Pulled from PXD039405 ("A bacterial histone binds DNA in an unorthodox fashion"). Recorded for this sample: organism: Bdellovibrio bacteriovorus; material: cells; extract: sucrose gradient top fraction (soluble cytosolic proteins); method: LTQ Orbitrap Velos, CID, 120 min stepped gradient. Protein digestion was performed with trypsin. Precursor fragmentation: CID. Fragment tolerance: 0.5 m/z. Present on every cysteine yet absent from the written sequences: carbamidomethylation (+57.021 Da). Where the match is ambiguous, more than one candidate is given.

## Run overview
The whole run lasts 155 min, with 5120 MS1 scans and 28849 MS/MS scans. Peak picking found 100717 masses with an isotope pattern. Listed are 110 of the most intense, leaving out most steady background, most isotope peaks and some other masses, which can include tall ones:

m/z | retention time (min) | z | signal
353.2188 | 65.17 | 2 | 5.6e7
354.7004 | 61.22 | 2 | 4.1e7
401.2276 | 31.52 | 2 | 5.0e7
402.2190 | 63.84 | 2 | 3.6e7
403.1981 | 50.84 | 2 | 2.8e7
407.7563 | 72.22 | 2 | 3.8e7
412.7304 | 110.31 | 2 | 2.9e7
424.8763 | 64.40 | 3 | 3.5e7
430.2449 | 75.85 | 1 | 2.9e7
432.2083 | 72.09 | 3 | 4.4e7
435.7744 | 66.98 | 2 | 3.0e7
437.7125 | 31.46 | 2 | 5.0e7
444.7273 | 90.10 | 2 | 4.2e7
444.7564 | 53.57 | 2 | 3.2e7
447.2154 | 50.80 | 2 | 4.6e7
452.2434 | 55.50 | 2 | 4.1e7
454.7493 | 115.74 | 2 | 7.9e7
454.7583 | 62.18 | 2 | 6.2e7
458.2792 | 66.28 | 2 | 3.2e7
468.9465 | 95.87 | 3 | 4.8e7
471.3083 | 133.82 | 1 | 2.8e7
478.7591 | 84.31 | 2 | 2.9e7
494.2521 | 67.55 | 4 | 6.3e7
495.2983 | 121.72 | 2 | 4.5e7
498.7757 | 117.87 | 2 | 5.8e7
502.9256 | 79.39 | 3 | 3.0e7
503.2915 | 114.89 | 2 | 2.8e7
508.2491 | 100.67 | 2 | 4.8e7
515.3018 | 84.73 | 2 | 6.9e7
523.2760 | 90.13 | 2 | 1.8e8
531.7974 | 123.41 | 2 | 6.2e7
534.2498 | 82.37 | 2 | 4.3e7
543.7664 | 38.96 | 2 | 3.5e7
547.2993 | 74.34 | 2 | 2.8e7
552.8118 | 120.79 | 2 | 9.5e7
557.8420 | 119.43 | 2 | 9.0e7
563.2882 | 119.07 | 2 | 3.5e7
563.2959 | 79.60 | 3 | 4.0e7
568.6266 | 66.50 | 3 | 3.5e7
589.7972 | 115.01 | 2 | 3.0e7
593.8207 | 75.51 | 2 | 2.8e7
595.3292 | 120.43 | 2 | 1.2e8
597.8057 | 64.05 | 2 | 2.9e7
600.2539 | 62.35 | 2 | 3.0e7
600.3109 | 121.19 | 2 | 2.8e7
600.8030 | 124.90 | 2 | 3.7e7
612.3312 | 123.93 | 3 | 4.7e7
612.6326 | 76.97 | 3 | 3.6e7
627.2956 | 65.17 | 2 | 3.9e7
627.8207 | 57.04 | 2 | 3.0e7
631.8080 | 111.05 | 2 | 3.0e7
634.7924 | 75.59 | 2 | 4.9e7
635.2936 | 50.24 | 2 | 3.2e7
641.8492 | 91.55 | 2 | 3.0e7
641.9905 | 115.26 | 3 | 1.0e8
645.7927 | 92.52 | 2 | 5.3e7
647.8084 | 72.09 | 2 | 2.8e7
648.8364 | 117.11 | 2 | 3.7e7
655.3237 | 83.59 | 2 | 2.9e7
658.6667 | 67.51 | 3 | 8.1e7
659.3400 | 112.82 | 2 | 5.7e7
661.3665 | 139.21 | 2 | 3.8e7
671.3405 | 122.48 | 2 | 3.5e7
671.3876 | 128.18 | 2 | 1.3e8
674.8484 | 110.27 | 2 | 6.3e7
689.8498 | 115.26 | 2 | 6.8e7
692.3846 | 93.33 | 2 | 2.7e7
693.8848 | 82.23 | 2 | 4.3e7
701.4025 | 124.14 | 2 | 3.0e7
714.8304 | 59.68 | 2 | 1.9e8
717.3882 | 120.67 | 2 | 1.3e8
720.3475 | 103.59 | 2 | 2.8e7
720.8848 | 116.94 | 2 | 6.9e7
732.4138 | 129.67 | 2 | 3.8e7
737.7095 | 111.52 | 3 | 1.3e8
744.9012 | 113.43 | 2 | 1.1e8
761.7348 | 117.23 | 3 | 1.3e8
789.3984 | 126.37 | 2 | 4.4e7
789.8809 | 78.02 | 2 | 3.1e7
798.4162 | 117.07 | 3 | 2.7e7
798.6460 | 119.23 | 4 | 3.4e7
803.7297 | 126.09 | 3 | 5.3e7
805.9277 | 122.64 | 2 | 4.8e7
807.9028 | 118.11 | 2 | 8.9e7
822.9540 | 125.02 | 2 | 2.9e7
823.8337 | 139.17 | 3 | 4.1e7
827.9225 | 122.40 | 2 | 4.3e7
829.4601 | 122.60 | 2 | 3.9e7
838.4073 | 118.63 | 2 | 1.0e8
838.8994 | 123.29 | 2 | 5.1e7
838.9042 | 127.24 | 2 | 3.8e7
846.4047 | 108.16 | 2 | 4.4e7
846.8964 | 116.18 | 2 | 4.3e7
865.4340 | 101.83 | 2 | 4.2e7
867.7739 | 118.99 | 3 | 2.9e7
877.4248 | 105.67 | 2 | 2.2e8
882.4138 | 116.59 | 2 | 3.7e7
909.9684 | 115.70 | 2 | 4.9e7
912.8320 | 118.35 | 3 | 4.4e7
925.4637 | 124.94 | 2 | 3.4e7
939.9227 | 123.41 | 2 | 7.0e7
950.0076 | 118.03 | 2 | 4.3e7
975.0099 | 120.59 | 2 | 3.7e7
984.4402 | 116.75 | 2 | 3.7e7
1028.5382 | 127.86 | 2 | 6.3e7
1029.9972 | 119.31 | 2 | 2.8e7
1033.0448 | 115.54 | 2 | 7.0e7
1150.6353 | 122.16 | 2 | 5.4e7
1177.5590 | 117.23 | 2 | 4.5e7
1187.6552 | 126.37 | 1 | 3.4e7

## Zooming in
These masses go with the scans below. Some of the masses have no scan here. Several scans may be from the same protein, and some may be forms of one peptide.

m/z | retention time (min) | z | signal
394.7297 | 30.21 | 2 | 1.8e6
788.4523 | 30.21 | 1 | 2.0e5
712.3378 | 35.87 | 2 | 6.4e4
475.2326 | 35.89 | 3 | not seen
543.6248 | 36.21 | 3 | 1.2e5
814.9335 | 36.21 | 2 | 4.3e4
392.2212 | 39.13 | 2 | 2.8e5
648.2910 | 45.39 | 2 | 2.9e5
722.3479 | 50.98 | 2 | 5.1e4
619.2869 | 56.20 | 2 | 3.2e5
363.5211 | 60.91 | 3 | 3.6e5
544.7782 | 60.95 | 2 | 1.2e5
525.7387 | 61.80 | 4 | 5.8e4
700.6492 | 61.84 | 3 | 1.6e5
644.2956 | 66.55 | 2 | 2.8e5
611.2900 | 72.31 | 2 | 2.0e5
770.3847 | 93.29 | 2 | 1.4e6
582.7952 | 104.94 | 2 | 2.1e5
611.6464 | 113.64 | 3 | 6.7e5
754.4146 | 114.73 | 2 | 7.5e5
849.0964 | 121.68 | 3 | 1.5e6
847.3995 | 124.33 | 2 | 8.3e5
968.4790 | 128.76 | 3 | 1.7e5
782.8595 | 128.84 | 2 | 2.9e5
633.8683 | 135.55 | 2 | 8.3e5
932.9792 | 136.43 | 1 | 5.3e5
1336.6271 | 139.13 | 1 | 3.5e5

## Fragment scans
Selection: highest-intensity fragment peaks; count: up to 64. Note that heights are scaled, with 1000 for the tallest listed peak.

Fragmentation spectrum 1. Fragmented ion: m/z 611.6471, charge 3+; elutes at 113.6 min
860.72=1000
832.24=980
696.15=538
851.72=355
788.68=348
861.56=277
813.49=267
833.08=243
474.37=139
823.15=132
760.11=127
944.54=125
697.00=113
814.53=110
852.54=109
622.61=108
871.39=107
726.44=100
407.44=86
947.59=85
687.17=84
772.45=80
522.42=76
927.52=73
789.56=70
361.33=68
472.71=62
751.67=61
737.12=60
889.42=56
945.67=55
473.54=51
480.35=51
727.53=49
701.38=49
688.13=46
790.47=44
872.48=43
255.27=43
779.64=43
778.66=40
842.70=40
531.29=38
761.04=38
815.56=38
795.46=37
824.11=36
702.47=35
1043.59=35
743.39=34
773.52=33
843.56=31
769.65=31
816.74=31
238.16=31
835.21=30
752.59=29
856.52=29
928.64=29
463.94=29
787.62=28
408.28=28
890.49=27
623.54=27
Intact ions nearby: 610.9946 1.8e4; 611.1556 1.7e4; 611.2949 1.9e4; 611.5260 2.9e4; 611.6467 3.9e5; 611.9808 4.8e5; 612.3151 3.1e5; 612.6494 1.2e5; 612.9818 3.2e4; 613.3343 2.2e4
Interpreted peaks:
m/z 361.33: y3+
m/z 726.44: y6+
m/z 813.49: y7+
m/z 407.44: y7++
m/z 944.54: y8+
m/z 1043.59: y9+
m/z 522.42: y9++
m/z 622.61: y11++
m/z 696.15: y12++
m/z 760.11: y13++
m/z 788.68: y14++
m/z 832.24: y15++
m/z 860.72: y16++
m/z 889.42: b9+
m/z 737.12: b14++
m/z 787.62: b15++
m/z 480.35: y4-H2O+
m/z 795.46: y7-H2O+
m/z 687.17: y12-H2O++
m/z 823.15: y15-H2O++
m/z 851.72: y16-H2O++
m/z 871.39: b9-H2O+
m/z 727.53: y6+ 13C
m/z 814.53: y7+ 13C
m/z 890.49: b9+ 13C
m/z 945.67: y8+ 13C
Proposed peptides:
1. LGSGQFAEVMSEVHTIK (confident, 99%)
From: Predicted exonuclease of the beta-lactamase family (Bd2036, Q6MLH4)

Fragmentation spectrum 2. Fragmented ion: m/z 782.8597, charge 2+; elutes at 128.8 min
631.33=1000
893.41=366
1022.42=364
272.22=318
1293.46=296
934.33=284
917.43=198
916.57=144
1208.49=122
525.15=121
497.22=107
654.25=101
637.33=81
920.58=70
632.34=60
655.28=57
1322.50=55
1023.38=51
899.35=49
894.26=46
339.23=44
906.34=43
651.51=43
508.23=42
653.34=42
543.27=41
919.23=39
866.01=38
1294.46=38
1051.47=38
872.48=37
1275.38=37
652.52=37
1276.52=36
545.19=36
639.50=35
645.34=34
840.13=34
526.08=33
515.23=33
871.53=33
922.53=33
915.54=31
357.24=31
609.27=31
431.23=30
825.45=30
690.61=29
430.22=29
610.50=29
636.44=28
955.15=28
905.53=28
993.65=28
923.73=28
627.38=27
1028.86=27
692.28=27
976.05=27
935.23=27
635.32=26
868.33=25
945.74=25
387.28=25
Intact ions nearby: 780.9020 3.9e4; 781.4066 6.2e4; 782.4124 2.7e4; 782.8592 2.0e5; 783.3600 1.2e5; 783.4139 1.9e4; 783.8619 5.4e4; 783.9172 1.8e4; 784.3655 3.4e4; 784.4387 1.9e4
Interpreted peaks:
m/z 272.22: y2+
m/z 387.28: y3+
m/z 631.33: y5+
m/z 893.41: y7+
m/z 1022.42: y8+
m/z 1208.49: y9+
m/z 1322.50: y10+
m/z 357.24: b3+
m/z 543.27: b4+
m/z 934.33: b7+
m/z 1293.46: b10+
m/z 339.23: b3-H2O+
m/z 525.15: b4-H2O+
m/z 654.25: b5-H2O+
m/z 917.43: b7-NH3+
m/z 515.23: a4+
m/z 906.34: a7+
m/z 526.08: b4-H2O+ 13C
m/z 632.34: y5+ 13C
m/z 894.26: y7+ 13C
m/z 935.23: b7+ 13C
m/z 1023.38: y8+ 13C
m/z 1294.46: b10+ 13C
Proposed peptides:
1. ELNWEDFPFDPR (confident, 99%)
From: Predicted exonuclease of the beta-lactamase family (Bd2036, Q6MLH4)

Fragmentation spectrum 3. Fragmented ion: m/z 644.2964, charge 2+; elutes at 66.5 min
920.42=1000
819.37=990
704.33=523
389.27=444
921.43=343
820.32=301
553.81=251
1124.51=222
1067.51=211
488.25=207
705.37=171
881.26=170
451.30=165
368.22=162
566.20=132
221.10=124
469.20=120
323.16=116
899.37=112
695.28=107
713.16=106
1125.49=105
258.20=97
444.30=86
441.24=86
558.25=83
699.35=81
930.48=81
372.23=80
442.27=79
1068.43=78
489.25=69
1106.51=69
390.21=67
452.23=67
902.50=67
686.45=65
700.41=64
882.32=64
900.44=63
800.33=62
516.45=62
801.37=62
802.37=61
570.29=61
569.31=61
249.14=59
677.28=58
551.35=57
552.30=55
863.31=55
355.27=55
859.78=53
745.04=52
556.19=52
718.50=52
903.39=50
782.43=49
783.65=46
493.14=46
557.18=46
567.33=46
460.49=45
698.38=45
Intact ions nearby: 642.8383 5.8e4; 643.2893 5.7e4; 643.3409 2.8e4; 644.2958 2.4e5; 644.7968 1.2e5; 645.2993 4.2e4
Interpreted peaks:
m/z 389.27: y3+
m/z 488.25: y4+
m/z 704.33: y6+
m/z 819.37: y7+
m/z 920.42: y8+
m/z 1067.51: y9+
m/z 1124.51: y10+
m/z 221.10: b2+
m/z 368.22: b3+
m/z 469.20: b4+
m/z 713.16: b6+
m/z 800.33: b7+
m/z 899.37: b8+
m/z 258.20: y2-NH3+
m/z 372.23: y3-NH3+
m/z 558.25: y5-NH3+
m/z 902.50: y8-H2O+
m/z 1106.51: y10-H2O+
m/z 553.81: y10-H2O++
m/z 451.30: b4-H2O+
m/z 566.20: b5-H2O+
m/z 695.28: b6-H2O+
m/z 782.43: b7-H2O+
m/z 441.24: a4+
m/z 556.19: a5+
m/z 390.21: y3+ 13C
m/z 452.23: b4-H2O+ 13C
m/z 489.25: y4+ 13C
m/z 567.33: b5-H2O+ 13C
m/z 705.37: y6+ 13C
m/z 820.32: y7+ 13C
m/z 900.44: b8+ 13C
m/z 921.43: y8+ 13C
m/z 1068.43: y9+ 13C
m/z 1125.49: y10+ 13C
Proposed peptides:
1. YGFTDESVNQK (confident, 99%)
From: Uncharacterized protein (Bd2436, Q6MKF8)

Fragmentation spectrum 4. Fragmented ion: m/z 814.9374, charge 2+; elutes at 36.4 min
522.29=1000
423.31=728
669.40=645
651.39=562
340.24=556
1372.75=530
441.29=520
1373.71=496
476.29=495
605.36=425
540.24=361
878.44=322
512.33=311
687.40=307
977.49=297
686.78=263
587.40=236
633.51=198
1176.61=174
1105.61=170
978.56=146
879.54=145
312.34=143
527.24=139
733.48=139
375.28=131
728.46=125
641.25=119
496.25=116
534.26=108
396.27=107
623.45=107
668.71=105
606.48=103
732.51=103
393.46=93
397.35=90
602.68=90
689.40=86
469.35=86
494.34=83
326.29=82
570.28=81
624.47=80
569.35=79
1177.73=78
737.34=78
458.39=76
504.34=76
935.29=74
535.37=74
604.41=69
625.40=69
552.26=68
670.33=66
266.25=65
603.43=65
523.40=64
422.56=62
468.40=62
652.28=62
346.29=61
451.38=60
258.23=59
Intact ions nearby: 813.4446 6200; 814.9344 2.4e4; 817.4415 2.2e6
Interpreted peaks:
m/z 396.27: y7++
m/z 878.44: y8+
m/z 977.49: y9+
m/z 1105.61: y10+
m/z 1176.61: y11+
m/z 1372.75: y13+
m/z 686.78: y13++
m/z 733.48: b7-H2O+
m/z 326.29: a3+
m/z 496.25: a5+
m/z 879.54: y8+ 13C
m/z 978.56: y9+ 13C
m/z 1177.73: y11+ 13C
m/z 1373.71: y13+ 13C
Proposed peptides:
1. KQPVAQVSSEQNSVK (probable, 90%)
From: Uncharacterized protein (Bd2436, Q6MKF8)

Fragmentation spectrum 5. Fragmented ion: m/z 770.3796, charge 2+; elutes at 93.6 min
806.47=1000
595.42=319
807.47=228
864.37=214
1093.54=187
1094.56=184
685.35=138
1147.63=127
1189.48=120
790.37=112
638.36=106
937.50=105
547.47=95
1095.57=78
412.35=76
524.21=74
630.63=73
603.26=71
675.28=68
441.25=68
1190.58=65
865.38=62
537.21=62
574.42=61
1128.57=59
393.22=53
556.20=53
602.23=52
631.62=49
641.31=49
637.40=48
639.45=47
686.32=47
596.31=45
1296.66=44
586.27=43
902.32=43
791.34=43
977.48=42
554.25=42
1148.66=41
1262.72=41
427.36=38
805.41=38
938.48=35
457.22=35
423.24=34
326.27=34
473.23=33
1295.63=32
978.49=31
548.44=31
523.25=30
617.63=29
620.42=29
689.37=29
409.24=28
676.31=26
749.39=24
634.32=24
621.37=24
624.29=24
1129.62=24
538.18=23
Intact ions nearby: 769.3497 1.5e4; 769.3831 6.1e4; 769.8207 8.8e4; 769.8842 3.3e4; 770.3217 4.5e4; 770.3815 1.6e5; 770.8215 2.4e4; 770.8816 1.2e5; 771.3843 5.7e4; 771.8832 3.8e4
Interpreted peaks:
m/z 412.35: y4+
m/z 638.36: y6+
m/z 806.47: y8+
m/z 937.50: y9+
m/z 1147.63: y11+
m/z 574.42: y11++
m/z 1262.72: y12+
m/z 393.22: b3+
m/z 603.26: b5+
m/z 1128.57: b10+
m/z 523.25: y5-H2O+
m/z 524.21: y5-NH3+
m/z 620.42: y6-H2O+
m/z 473.23: b4-NH3+
m/z 586.27: b5-NH3+
m/z 639.45: y6+ 13C
m/z 807.47: y8+ 13C
m/z 938.48: y9+ 13C
m/z 1148.66: y11+ 13C
Proposed peptides:
1. YNDPLMPAPEPPAK (probable, 90%)
From: Predicted exonuclease of the beta-lactamase family (Bd2036, Q6MLH4)

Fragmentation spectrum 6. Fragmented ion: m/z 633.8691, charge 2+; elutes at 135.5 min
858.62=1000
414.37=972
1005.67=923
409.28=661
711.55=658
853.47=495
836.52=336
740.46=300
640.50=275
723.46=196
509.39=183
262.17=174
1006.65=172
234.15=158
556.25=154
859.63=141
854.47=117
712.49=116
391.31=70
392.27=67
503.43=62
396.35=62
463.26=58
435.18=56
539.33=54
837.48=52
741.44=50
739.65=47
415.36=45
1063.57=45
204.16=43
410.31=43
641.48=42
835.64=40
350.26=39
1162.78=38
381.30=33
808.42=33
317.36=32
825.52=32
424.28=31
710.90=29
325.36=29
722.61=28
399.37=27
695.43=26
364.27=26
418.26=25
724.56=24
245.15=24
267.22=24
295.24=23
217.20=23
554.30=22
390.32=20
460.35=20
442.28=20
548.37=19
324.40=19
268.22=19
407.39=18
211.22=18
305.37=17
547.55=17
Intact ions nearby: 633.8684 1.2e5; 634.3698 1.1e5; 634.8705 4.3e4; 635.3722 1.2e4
Interpreted peaks:
m/z 204.16: y2+
m/z 317.36: y3+
m/z 414.37: y4+
m/z 640.50: y6+
m/z 711.55: y7+
m/z 858.62: y8+
m/z 1005.67: y9+
m/z 503.43: y9++
m/z 262.17: b2+
m/z 409.28: b3+
m/z 556.25: b4+
m/z 740.46: b6+
m/z 853.47: b7+
m/z 1063.57: b9+
m/z 396.35: y4-H2O+
m/z 509.39: y5-H2O+
m/z 245.15: b2-NH3+
m/z 391.31: b3-H2O+
m/z 539.33: b4-NH3+
m/z 723.46: b6-NH3+
m/z 835.64: b7-H2O+
m/z 836.52: b7-NH3+
m/z 234.15: a2+
m/z 381.30: a3+
m/z 825.52: a7+
m/z 410.31: b3+ 13C
m/z 415.36: y4+ 13C
m/z 641.48: y6+ 13C
m/z 712.49: y7+ 13C
m/z 724.56: b6-NH3+ 13C
m/z 741.44: b6+ 13C
m/z 837.48: b7-NH3+ 13C
m/z 854.47: b7+ 13C
m/z 859.63: y8+ 13C
m/z 1006.65: y9+ 13C
Proposed peptides:
1. NFFFALLPLGK (confident, 99%)
From: Uncharacterized protein (Bd2436, Q6MKF8)

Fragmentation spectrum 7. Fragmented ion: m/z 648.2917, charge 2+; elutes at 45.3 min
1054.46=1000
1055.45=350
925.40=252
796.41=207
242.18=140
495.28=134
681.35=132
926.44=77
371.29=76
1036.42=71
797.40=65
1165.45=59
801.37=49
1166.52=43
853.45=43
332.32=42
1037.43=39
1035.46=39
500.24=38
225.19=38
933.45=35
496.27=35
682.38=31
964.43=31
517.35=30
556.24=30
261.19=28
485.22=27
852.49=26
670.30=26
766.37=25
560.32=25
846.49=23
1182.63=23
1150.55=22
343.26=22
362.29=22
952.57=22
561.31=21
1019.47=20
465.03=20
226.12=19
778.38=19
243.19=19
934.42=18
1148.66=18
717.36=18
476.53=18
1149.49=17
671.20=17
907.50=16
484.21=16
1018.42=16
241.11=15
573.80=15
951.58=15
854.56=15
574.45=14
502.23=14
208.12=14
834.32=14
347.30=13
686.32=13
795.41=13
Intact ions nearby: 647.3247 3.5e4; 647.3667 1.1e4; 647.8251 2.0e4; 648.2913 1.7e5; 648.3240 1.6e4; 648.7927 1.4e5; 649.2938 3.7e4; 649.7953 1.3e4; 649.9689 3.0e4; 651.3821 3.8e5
Interpreted peaks:
m/z 261.19: y2+
m/z 495.28: y4+
m/z 681.35: y6+
m/z 796.41: y7+
m/z 925.40: y8+
m/z 1054.46: y9+
m/z 1182.63: y10+
m/z 242.18: b2+
m/z 371.29: b3+
m/z 500.24: b4+
m/z 686.32: b6+
m/z 801.37: b7+
m/z 964.43: b8+
m/z 1035.46: b9+
m/z 1036.42: y9-H2O+
m/z 1165.45: y10-NH3+
m/z 225.19: b2-NH3+
m/z 343.26: a3+
m/z 496.27: y4+ 13C
m/z 682.38: y6+ 13C
m/z 797.40: y7+ 13C
m/z 926.44: y8+ 13C
m/z 1055.45: y9+ 13C
m/z 1166.52: y10-NH3+ 13C
Proposed peptides:
1. IQEEDADYANK (confident, 99%)
From: Predicted exonuclease of the beta-lactamase family (Bd2036, Q6MLH4)

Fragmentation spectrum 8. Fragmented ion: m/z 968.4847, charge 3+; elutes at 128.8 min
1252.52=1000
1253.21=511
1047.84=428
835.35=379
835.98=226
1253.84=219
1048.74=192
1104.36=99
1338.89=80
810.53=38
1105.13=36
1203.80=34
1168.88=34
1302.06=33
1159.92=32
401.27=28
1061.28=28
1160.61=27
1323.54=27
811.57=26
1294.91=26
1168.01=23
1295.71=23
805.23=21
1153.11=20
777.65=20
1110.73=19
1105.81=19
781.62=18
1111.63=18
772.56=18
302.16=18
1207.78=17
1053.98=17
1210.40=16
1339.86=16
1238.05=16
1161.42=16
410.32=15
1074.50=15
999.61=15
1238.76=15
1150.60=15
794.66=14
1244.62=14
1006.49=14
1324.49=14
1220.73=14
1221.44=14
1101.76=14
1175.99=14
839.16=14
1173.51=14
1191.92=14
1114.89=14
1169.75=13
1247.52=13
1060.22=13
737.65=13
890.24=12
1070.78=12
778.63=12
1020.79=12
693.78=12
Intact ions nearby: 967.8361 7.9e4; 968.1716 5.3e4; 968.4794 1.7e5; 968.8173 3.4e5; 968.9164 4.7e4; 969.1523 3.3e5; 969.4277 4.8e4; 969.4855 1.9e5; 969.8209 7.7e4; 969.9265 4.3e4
Interpreted peaks:
m/z 1047.84: y18++
m/z 1104.36: y19++
m/z 1203.80: y21++
m/z 1252.52: y22++
m/z 1302.06: y23++
m/z 401.27: b4+
m/z 810.53: b8+
m/z 835.35: y7+ or y22+++
Proposed peptides:
1. DGEVPAQIPVYFNSPMGHEVALLYEK (confident, 99%)
From: Predicted exonuclease of the beta-lactamase family (Bd2036, Q6MLH4)

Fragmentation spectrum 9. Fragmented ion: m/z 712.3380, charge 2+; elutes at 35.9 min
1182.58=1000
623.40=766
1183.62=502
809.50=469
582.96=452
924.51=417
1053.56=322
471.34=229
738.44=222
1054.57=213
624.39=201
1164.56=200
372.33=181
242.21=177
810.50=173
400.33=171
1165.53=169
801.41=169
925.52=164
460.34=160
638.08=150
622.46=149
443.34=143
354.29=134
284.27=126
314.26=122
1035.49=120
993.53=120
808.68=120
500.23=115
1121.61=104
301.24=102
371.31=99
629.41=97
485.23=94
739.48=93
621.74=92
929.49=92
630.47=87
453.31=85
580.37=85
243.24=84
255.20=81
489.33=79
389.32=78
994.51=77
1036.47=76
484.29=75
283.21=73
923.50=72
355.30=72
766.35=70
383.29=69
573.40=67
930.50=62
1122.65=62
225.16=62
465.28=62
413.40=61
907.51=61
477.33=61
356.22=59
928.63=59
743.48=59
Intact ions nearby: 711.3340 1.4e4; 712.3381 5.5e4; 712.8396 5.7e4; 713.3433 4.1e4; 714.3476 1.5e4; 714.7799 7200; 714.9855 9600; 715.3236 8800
Relative to scan 7, this peptide measures about 128.09 Da heavier. The peaks in common include that scan's b2+, b4+, b7+ and b9+. Shifted by that mass: that scan's y2+ to 389.32 (y3+ here), y4+ to 623.40 (y5+ here), y6+ to 809.50 (y7+ here), y7+ to 924.51 (y8+ here), y8+ to 1053.56 (y9+ here).
Interpreted peaks:
m/z 389.32: y3+
m/z 460.34: y4+
m/z 623.40: y5+
m/z 738.44: y6+
m/z 809.50: y7+
m/z 924.51: y8+
m/z 1053.56: y9+
m/z 1182.58: y10+
m/z 242.21: b2+
m/z 500.23: b4+
m/z 801.41: b7+
m/z 1035.49: b9+
m/z 372.33: y3-NH3+
m/z 443.34: y4-NH3+
m/z 907.51: y8-NH3+
m/z 1164.56: y10-H2O+
m/z 582.96: y10-H2O++
m/z 225.16: b2-NH3+
m/z 354.29: b3-NH3+
m/z 371.31: b3+ or y3-H2O+
m/z 624.39: y5+ 13C
m/z 739.48: y6+ 13C
m/z 810.50: y7+ 13C
m/z 925.52: y8+ 13C
m/z 1054.57: y9+ 13C
m/z 1183.62: y10+ 13C
Proposed peptides:
1. IQEEDADYANKK (confident, 99%)
From: Predicted exonuclease of the beta-lactamase family (Bd2036, Q6MLH4)

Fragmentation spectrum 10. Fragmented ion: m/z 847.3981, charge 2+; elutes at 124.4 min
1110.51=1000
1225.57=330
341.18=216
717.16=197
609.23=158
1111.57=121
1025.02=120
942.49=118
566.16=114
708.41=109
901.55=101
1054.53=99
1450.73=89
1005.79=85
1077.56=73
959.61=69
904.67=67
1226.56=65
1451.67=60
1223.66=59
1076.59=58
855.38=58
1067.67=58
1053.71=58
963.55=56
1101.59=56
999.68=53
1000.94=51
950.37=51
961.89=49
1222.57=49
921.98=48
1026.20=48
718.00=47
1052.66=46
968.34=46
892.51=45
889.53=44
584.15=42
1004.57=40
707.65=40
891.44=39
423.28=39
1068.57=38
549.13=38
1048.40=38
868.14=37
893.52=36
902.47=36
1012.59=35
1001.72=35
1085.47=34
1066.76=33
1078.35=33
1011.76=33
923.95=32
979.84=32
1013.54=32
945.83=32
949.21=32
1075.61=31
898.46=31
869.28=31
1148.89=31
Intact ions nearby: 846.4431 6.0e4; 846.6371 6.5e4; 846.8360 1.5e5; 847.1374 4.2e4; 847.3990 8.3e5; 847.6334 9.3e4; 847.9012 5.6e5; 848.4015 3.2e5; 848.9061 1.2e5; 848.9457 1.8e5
Interpreted peaks:
m/z 423.28: y3+
m/z 609.23: y4+
m/z 708.41: y5+
m/z 855.38: y6+
m/z 942.49: y7+
m/z 1110.51: y9+
m/z 1225.57: y10+
m/z 1450.73: y12+
m/z 341.18: b3+
m/z 584.15: b5+
m/z 1085.47: b10+
m/z 566.16: b5-H2O+
m/z 968.34: b9-H2O+
m/z 1111.57: y9+ 13C
m/z 1226.56: y10+ 13C
m/z 1451.67: y12+ 13C
Proposed peptides:
1. ENPQDPASFVWEFK (confident, 99%)
From: Uncharacterized protein (Bd2436, Q6MKF8)

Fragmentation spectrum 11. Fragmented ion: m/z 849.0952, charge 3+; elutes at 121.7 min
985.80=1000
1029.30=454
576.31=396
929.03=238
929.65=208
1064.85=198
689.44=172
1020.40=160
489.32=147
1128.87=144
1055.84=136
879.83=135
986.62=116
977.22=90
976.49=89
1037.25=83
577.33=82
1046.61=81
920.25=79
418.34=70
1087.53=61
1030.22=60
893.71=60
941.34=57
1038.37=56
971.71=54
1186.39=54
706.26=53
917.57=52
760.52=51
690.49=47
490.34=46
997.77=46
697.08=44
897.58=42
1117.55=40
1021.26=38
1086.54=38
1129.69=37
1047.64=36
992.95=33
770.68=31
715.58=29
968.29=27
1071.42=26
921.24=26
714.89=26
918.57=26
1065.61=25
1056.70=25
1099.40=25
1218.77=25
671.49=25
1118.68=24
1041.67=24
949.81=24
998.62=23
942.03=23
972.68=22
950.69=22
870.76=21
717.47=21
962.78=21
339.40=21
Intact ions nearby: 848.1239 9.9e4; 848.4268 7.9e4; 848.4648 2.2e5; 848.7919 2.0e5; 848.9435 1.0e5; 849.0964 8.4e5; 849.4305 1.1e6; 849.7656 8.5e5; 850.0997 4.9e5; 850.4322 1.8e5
Interpreted peaks:
m/z 418.34: y3+
m/z 489.32: y4+
m/z 576.31: y5+
m/z 689.44: y6+
m/z 917.57: y8+
m/z 1046.61: y9+
m/z 1117.55: y10+
m/z 1218.77: y11+
m/z 893.71: y17++
m/z 760.52: b6+
m/z 1041.67: b9+
m/z 714.89: b13++
m/z 879.83: b16++
m/z 929.03: b17++
m/z 985.80: b18++
m/z 1029.30: b19++
m/z 1064.85: b20++
m/z 1128.87: b21++
m/z 671.49: y6-H2O+
m/z 976.49: b18-H2O++
m/z 1055.84: b20-H2O++
m/z 1020.40: b19-H2O++ or b19-NH3++
m/z 490.34: y4+ 13C
m/z 577.33: y5+ 13C
m/z 690.49: y6+ 13C
m/z 918.57: y8+ 13C
m/z 1047.64: y9+ 13C
m/z 1118.68: y10+ 13C
Proposed peptides:
1. NHTFLFAPLQGTTAEEVLSAQDR (confident, 99%)
From: Thiol-disulfide oxidoreductase (yuxK, Q6ML07)

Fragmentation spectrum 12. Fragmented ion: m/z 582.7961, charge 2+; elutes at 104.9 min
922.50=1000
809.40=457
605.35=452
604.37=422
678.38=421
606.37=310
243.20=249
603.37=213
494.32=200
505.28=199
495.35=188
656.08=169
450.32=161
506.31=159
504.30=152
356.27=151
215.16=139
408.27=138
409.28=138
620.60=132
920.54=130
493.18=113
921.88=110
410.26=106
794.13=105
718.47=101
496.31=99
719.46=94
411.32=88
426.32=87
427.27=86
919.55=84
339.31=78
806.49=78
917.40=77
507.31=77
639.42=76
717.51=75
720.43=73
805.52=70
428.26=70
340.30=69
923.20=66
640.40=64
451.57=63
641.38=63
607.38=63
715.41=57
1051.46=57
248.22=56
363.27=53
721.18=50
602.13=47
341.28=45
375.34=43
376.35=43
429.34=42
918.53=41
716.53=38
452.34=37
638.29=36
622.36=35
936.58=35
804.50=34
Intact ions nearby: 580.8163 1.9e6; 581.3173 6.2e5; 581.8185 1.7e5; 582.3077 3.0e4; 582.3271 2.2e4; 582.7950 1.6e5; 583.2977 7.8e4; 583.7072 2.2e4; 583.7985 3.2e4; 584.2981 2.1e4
Interpreted peaks:
m/z 248.22: y2+
m/z 363.27: y3+
m/z 450.32: y4+
m/z 678.38: y6+
m/z 809.40: y7+
m/z 922.50: y8+
m/z 1051.46: y9+
m/z 243.20: b2+
m/z 356.27: b3+
m/z 715.41: b6+
m/z 917.40: b8+
m/z 215.16: a2+
m/z 918.53: b8+ 13C
Proposed peptides:
1. LELMDISDTK (confident, 99%)
From: Uncharacterized protein (Bd2436, Q6MKF8)

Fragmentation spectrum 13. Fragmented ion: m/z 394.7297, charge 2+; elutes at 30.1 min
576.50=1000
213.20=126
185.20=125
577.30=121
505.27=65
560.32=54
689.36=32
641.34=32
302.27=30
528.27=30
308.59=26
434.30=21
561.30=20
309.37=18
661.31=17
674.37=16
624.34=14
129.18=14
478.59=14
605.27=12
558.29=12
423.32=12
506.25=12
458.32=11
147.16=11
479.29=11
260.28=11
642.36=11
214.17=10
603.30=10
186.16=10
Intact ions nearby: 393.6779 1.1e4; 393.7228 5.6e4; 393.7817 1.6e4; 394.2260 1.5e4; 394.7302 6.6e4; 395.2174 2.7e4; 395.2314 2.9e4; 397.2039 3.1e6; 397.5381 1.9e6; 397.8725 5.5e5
Interpreted peaks:
m/z 434.30: y4+
m/z 505.27: y5+
m/z 576.50: y6+
m/z 689.36: y7+
m/z 213.20: b2+
m/z 185.20: a2+
m/z 506.25: y5+ 13C
m/z 577.30: y6+ 13C
Proposed peptides:
1. VLAATEGK (confident, 99%)
From: 3-oxoacid CoA-transferase subunit B (Bd2097, Q6MLB7)

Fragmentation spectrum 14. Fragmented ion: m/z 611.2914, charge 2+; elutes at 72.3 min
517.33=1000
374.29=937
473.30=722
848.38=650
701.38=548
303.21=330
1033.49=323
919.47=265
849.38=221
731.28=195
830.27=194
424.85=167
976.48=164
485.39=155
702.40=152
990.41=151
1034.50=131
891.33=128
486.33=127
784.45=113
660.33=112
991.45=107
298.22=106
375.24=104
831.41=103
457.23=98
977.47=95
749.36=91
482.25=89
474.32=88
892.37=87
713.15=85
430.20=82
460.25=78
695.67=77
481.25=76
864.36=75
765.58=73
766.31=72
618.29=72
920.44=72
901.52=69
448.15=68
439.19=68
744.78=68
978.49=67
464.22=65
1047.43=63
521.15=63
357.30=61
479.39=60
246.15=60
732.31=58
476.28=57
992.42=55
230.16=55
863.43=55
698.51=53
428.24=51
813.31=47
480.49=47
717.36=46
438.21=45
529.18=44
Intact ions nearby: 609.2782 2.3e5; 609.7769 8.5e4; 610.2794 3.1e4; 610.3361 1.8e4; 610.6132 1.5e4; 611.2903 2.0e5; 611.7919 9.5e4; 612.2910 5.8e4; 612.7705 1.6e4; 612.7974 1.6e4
Interpreted peaks:
m/z 303.21: y3+
m/z 374.29: y4+
m/z 473.30: y5+
m/z 701.38: y7+
m/z 424.85: y8++
m/z 460.25: y9++
m/z 1033.49: y11+
m/z 517.33: y11++
m/z 521.15: b6+
m/z 749.36: b8+
m/z 1047.43: b12+
m/z 357.30: y4-NH3+
m/z 618.29: b7-H2O+
m/z 731.28: b8-H2O+
m/z 848.38: y8+ or b9+
m/z 919.47: y9+ or b10+
m/z 976.48: y10+ or b11+
m/z 375.24: y4+ 13C
m/z 474.32: y5+ 13C
m/z 702.40: y7+ 13C
m/z 732.31: b8-H2O+ 13C
m/z 1034.50: y11+ 13C
Proposed peptides:
1. GMGGAM(ox)DLVAGAR (confident, 99%)
From: 3-oxoacid CoA-transferase subunit B (Bd2097, Q6MLB7)

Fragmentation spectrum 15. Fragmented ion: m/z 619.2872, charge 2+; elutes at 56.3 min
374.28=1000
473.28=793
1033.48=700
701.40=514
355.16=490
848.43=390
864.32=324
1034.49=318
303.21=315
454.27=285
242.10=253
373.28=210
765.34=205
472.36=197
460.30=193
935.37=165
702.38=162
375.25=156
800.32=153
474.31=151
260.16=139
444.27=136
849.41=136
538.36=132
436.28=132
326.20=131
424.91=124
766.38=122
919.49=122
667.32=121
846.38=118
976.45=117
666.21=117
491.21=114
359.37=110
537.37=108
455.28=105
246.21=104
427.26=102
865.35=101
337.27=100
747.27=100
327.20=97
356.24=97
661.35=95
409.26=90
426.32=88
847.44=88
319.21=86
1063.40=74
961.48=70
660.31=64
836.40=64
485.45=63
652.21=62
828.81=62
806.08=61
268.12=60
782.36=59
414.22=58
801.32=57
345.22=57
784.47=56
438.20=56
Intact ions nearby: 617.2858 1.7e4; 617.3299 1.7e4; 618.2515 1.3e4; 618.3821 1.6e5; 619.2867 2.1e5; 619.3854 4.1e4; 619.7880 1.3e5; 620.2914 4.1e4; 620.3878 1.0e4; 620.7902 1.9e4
Compared with scan 14, the neutral mass is about 15.99 Da heavier. The peaks in common include scan 14's y3+, y4+, y5+, y7+, y8++, y9++ and y11+. Moved by the same mass: that scan's b8+ to 765.34, b12+ to 1063.40.
Interpreted peaks:
m/z 246.21: y2+
m/z 303.21: y3+
m/z 374.28: y4+
m/z 473.28: y5+
m/z 701.40: y7+
m/z 848.43: y8+
m/z 424.91: y8++
m/z 919.49: y9+
m/z 460.30: y9++
m/z 976.45: y10+
m/z 1033.48: y11+
m/z 319.21: b4+
m/z 652.21: b7+
m/z 765.34: b8+
m/z 864.32: b9+
m/z 935.37: b10+
m/z 1063.40: b12+
m/z 747.27: b8-H2O+
m/z 846.38: b9-H2O+
m/z 836.40: a9+
m/z 375.25: y4+ 13C
m/z 474.31: y5+ 13C
m/z 702.38: y7+ 13C
m/z 766.38: b8+ 13C
m/z 849.41: y8+ 13C
m/z 865.35: b9+ 13C
m/z 1034.49: y11+ 13C
Proposed peptides:
1. GM(ox)GGAM(ox)DLVAGAR (confident, 99%)
From: 3-oxoacid CoA-transferase subunit B (Bd2097, Q6MLB7)

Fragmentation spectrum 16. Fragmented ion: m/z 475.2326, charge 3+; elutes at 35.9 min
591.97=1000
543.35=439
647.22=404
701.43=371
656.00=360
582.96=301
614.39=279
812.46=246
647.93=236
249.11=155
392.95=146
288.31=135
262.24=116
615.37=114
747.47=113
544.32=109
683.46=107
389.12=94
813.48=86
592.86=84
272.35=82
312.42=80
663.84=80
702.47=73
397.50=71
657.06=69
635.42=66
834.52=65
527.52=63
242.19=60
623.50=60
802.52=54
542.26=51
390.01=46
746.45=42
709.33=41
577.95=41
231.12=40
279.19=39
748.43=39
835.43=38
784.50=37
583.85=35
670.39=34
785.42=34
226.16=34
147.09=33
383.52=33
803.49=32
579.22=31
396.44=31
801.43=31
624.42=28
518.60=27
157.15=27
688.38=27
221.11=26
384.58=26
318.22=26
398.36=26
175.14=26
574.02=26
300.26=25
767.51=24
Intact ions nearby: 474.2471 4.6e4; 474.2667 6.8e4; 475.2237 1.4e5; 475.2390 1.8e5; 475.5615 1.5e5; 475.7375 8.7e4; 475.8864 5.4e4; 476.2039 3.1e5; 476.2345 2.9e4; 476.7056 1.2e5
The same neutral mass as scan 9, in a different charge state and at about the same time. The peaks in common include scan 9's b2+, b7+ and y3+.
Interpreted peaks:
m/z 147.09: y1+
m/z 389.12: y3+
m/z 591.97: y10++
m/z 656.00: y11++
m/z 242.19: b2+
m/z 801.43: b7+
m/z 582.96: y10-H2O++
Proposed peptides:
1. IQEEDADYANKK (probable, 90%)
From: Predicted exonuclease of the beta-lactamase family (Bd2036, Q6MLH4)

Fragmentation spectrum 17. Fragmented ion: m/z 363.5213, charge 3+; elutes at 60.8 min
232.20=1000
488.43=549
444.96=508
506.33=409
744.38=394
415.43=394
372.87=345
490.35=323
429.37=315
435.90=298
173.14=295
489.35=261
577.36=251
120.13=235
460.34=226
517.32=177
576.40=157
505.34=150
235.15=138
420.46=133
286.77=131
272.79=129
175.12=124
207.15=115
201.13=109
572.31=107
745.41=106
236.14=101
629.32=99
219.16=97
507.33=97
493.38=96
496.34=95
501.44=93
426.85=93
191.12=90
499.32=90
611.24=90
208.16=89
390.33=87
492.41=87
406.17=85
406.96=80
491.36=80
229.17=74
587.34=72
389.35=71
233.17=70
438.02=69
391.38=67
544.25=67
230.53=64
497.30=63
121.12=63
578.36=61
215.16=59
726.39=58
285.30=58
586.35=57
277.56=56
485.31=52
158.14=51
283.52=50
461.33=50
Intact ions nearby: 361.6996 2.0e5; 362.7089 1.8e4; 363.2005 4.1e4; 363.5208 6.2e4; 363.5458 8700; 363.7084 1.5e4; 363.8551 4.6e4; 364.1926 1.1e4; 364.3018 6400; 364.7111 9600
Interpreted peaks:
m/z 175.12: y1+
m/z 232.20: y2+
m/z 460.34: y4+
m/z 517.32: y5+
m/z 444.96: y8++
m/z 501.44: y9++
m/z 201.13: b2+
m/z 485.31: b4+
m/z 572.31: b5+
m/z 286.77: b5++
m/z 629.32: b6+
m/z 744.38: b7+
m/z 372.87: b7++
m/z 429.37: b8++
m/z 158.14: y1-NH3+
m/z 215.16: y2-NH3+
m/z 499.32: y5-H2O+
m/z 586.35: y6-H2O+
m/z 587.34: y6-NH3+
m/z 726.39: b7-H2O+
m/z 420.46: b8-H2O++
m/z 173.14: a2+ or y3++
m/z 120.13: imm. F
m/z 461.33: y4+ 13C
m/z 745.41: b7+ 13C
Proposed peptides:
1. SIHFSGDLGR (confident, 99%)
From: Predicted exonuclease of the beta-lactamase family (Bd2036, Q6MLH4)

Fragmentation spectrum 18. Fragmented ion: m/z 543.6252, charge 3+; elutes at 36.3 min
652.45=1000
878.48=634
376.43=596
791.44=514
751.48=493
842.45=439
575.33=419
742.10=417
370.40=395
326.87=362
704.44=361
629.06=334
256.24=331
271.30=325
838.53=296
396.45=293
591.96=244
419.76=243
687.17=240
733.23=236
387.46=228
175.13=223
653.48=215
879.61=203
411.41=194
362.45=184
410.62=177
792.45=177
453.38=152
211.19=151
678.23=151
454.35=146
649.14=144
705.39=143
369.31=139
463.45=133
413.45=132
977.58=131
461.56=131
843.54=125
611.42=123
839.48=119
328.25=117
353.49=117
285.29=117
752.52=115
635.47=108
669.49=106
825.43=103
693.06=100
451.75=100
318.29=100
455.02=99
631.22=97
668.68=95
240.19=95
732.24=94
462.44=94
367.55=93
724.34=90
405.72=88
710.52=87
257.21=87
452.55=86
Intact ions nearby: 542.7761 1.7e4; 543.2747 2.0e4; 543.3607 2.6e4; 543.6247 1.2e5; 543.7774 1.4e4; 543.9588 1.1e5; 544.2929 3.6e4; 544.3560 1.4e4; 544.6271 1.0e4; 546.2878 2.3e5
The same neutral mass as scan 4, in a different charge state and at about the same time. Shared peaks include that scan's y7++, y8+, y9+ and y13++.
Interpreted peaks:
m/z 575.33: y5+
m/z 704.44: y6+
m/z 791.44: y7+
m/z 396.45: y7++
m/z 878.48: y8+
m/z 977.58: y9+
m/z 687.17: y13++
m/z 453.38: b4+
m/z 652.45: b6+
m/z 326.87: b6++
m/z 751.48: b7+
m/z 376.43: b7++
m/z 838.53: b8+
m/z 419.76: b8++
m/z 463.45: b9++
m/z 591.96: b11++
m/z 649.14: b12++
m/z 742.10: b14++
m/z 240.19: b2-NH3+
m/z 653.48: b6+ 13C
m/z 705.39: y6+ 13C
m/z 752.52: b7+ 13C
m/z 792.45: y7+ 13C
m/z 839.48: b8+ 13C
m/z 879.61: y8+ 13C
Proposed peptides:
1. KQPVAQVSSEQNSVK (confident, 99%)
From: Uncharacterized protein (Bd2436, Q6MKF8)

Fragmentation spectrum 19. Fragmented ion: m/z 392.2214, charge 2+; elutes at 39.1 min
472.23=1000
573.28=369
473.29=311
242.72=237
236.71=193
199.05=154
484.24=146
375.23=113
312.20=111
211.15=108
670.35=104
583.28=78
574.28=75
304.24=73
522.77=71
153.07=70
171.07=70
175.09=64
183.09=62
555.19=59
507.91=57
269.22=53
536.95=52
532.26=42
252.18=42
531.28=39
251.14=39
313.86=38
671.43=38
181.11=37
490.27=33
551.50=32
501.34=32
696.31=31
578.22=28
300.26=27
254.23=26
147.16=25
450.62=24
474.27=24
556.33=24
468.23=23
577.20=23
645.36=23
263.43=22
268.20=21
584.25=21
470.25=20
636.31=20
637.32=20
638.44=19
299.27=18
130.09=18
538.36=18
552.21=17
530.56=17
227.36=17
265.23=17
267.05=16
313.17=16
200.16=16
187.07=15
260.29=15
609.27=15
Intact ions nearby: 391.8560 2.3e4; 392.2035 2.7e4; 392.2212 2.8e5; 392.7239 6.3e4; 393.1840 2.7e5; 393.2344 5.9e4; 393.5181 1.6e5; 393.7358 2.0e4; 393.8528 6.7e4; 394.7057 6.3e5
Interpreted peaks:
m/z 175.09: y1+
m/z 304.24: y2+
m/z 375.23: y3+
m/z 472.23: y4+
m/z 236.71: y4++
m/z 573.28: y5+
m/z 670.35: y6+
m/z 211.15: b2+
m/z 312.20: b3+
m/z 555.19: y5-H2O+
m/z 183.09: a2+
m/z 473.29: y4+ 13C
m/z 574.28: y5+ 13C
m/z 671.43: y6+ 13C
Proposed peptides:
1. LPTPAER (confident, 98%)
From: Thiol-disulfide oxidoreductase (yuxK, Q6ML07)

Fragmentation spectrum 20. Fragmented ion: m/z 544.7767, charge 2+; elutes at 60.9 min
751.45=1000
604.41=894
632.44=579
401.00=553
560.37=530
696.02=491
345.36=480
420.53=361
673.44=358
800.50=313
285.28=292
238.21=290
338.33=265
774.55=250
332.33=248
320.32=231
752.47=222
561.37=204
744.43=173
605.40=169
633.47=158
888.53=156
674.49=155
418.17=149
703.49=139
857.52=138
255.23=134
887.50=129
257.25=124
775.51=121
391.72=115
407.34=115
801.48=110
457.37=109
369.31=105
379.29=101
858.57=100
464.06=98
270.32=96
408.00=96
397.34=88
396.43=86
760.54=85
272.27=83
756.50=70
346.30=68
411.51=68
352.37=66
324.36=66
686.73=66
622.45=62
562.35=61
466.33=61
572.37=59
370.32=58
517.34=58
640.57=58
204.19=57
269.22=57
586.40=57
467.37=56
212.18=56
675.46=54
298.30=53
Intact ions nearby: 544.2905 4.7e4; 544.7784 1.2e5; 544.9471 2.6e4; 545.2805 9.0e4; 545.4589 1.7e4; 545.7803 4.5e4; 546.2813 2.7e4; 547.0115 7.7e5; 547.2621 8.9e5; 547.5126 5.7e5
Same neutral mass as scan 17, at another charge and at about the same time. Shared peaks include that scan's b5+, b7+ and y5+.
Interpreted peaks:
m/z 345.36: y3+
m/z 517.34: y5+
m/z 604.41: y6+
m/z 751.45: y7+
m/z 888.53: y8+
m/z 338.33: b3+
m/z 572.37: b5+
m/z 744.43: b7+
m/z 857.52: b8+
m/z 586.40: y6-H2O+
m/z 320.32: b3-H2O+
m/z 457.37: a4+
m/z 605.40: y6+ 13C
m/z 752.47: y7+ 13C
Proposed peptides:
1. SIHFSGDLGR (confident, 99%)
From: Predicted exonuclease of the beta-lactamase family (Bd2036, Q6MLH4)

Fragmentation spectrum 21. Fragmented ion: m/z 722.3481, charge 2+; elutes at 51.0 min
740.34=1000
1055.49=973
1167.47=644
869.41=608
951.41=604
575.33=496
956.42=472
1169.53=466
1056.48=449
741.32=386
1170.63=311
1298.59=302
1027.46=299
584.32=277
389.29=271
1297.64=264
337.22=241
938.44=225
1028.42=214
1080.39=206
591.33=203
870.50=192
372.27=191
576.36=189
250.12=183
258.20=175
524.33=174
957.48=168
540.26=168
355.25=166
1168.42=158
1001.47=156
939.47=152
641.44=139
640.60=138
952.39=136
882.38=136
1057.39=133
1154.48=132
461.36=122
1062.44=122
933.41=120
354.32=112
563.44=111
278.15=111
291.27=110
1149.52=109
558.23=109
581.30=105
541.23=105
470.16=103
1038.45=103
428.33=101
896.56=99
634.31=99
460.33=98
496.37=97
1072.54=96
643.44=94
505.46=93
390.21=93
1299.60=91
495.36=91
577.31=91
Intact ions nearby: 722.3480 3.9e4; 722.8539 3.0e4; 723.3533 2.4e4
Against scan 3, the neutral mass is about 156.10 Da heavier. The peaks in common include scan 3's y3+. Moved by the same mass: that scan's b3+ to 524.33 (b4+ here), b6+ to 869.41 (b7+ here), b7+ to 956.42 (b8+ here), b8+ to 1055.49 (b9+ here).
Interpreted peaks:
m/z 389.29: y3+
m/z 575.33: y5+
m/z 524.33: b4+
m/z 740.34: b6+
m/z 869.41: b7+
m/z 956.42: b8+
m/z 1055.49: b9+
m/z 1169.53: b10+
m/z 1297.64: b11+
m/z 258.20: y2-NH3+
m/z 938.44: b8-H2O+
m/z 1038.45: b9-NH3+
m/z 496.37: a4+
m/z 1027.46: a9+
m/z 390.21: y3+ 13C
m/z 576.36: y5+ 13C
m/z 741.32: b6+ 13C
m/z 870.50: b7+ 13C
m/z 939.47: b8-H2O+ 13C
m/z 957.48: b8+ 13C
m/z 1056.48: b9+ 13C
m/z 1170.63: b10+ 13C
Proposed peptides:
1. RYGFTDESVNQK (confident, 99%)
From: Uncharacterized protein (Bd2436, Q6MKF8)

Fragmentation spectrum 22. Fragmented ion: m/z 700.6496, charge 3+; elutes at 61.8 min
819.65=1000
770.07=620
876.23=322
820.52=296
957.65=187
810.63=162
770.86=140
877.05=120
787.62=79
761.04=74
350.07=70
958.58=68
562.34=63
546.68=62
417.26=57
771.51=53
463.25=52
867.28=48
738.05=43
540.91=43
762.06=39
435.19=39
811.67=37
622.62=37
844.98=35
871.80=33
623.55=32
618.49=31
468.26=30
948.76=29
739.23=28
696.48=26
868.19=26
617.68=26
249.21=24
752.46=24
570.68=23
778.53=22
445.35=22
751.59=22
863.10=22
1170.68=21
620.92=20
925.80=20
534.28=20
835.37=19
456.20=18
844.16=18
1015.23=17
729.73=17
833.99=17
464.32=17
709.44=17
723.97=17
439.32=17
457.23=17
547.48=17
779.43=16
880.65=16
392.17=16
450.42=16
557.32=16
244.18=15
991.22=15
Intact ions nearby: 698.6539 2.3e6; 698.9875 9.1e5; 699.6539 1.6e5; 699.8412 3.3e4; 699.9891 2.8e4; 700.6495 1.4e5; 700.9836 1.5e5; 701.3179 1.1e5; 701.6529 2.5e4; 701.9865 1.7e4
Interpreted peaks:
m/z 468.26: y4+
m/z 696.48: y12++
m/z 770.07: y13++
m/z 819.65: y14++
m/z 876.23: y15++
m/z 957.65: y16++
m/z 350.07: b3+
m/z 463.25: b4+
m/z 562.34: b5+
m/z 810.63: y14-H2O++
m/z 464.32: b4+ 13C
Proposed peptides:
1. ADYLVM(ox)ESTYGDRDHSPK (confident, 99%)
From: Predicted exonuclease of the beta-lactamase family (Bd2036, Q6MLH4)

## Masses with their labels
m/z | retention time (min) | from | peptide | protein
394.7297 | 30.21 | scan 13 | VLAATEGK | 3-oxoacid CoA-transferase subunit B (Q6MLB7)
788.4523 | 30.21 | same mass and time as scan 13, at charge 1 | VLAATEGK | 3-oxoacid CoA-transferase subunit B (Q6MLB7)
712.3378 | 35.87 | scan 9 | IQEEDADYANKK | Predicted exonuclease of the beta-lactamase family (Q6MLH4)
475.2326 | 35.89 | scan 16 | IQEEDADYANKK | Predicted exonuclease of the beta-lactamase family (Q6MLH4)
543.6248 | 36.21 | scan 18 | KQPVAQVSSEQNSVK | Uncharacterized protein (Q6MKF8)
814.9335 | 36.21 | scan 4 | KQPVAQVSSEQNSVK | Uncharacterized protein (Q6MKF8)
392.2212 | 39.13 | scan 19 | LPTPAER | yuxK
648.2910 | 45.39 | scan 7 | IQEEDADYANK | Predicted exonuclease of the beta-lactamase family (Q6MLH4)
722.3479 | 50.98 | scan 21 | RYGFTDESVNQK | Uncharacterized protein (Q6MKF8)
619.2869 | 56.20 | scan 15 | GM(ox)GGAM(ox)DLVAGAR | 3-oxoacid CoA-transferase subunit B (Q6MLB7)
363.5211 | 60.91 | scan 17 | SIHFSGDLGR | Predicted exonuclease of the beta-lactamase family (Q6MLH4)
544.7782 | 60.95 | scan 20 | SIHFSGDLGR | Predicted exonuclease of the beta-lactamase family (Q6MLH4)
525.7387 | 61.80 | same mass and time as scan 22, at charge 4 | ADYLVM(ox)ESTYGDRDHSPK | Predicted exonuclease of the beta-lactamase family (Q6MLH4)
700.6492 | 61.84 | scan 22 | ADYLVM(ox)ESTYGDRDHSPK | Predicted exonuclease of the beta-lactamase family (Q6MLH4)
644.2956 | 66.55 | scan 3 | YGFTDESVNQK | Uncharacterized protein (Q6MKF8)
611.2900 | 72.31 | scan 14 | GMGGAM(ox)DLVAGAR | 3-oxoacid CoA-transferase subunit B (Q6MLB7)
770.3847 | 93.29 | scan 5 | YNDPLMPAPEPPAK | Predicted exonuclease of the beta-lactamase family (Q6MLH4)
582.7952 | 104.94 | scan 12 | LELMDISDTK | Uncharacterized protein (Q6MKF8)
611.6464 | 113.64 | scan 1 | LGSGQFAEVMSEVHTIK | Predicted exonuclease of the beta-lactamase family (Q6MLH4)
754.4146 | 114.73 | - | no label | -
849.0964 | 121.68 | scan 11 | NHTFLFAPLQGTTAEEVLSAQDR | yuxK
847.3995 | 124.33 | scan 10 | ENPQDPASFVWEFK | Uncharacterized protein (Q6MKF8)
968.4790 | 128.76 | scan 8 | DGEVPAQIPVYFNSPMGHEVALLYEK | Predicted exonuclease of the beta-lactamase family (Q6MLH4)
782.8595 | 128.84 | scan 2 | ELNWEDFPFDPR | Predicted exonuclease of the beta-lactamase family (Q6MLH4)
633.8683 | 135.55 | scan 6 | NFFFALLPLGK | Uncharacterized protein (Q6MKF8)
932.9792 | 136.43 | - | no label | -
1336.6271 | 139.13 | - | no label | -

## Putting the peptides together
- Scans 1, 2, 5, 7, 8, 9, 16, 17, 20 and 22: 8 peptides of Predicted exonuclease of the beta-lactamase family (Bd2036, Q6MLH4). These scans cover residues 41-52, 102-113, 175-216, 259-284 and 291-307 of its 452 residues.
- Scans 3, 4, 6, 10, 12, 18 and 21: 6 peptides of Uncharacterized protein (Bd2436, Q6MKF8). These scans cover residues 114-124, 315-324, 428-456 and 672-683 of its 699 residues.
- Scans 11 and 19: 2 peptides of Thiol-disulfide oxidoreductase (yuxK, Q6ML07). These scans cover residues 34-56 and 125-131 of its 136 residues.
- Scans 13, 14 and 15: 2 peptides of 3-oxoacid CoA-transferase subunit B (Bd2097, Q6MLB7). These scans cover residues 125-137 and 199-206 of its 218 residues.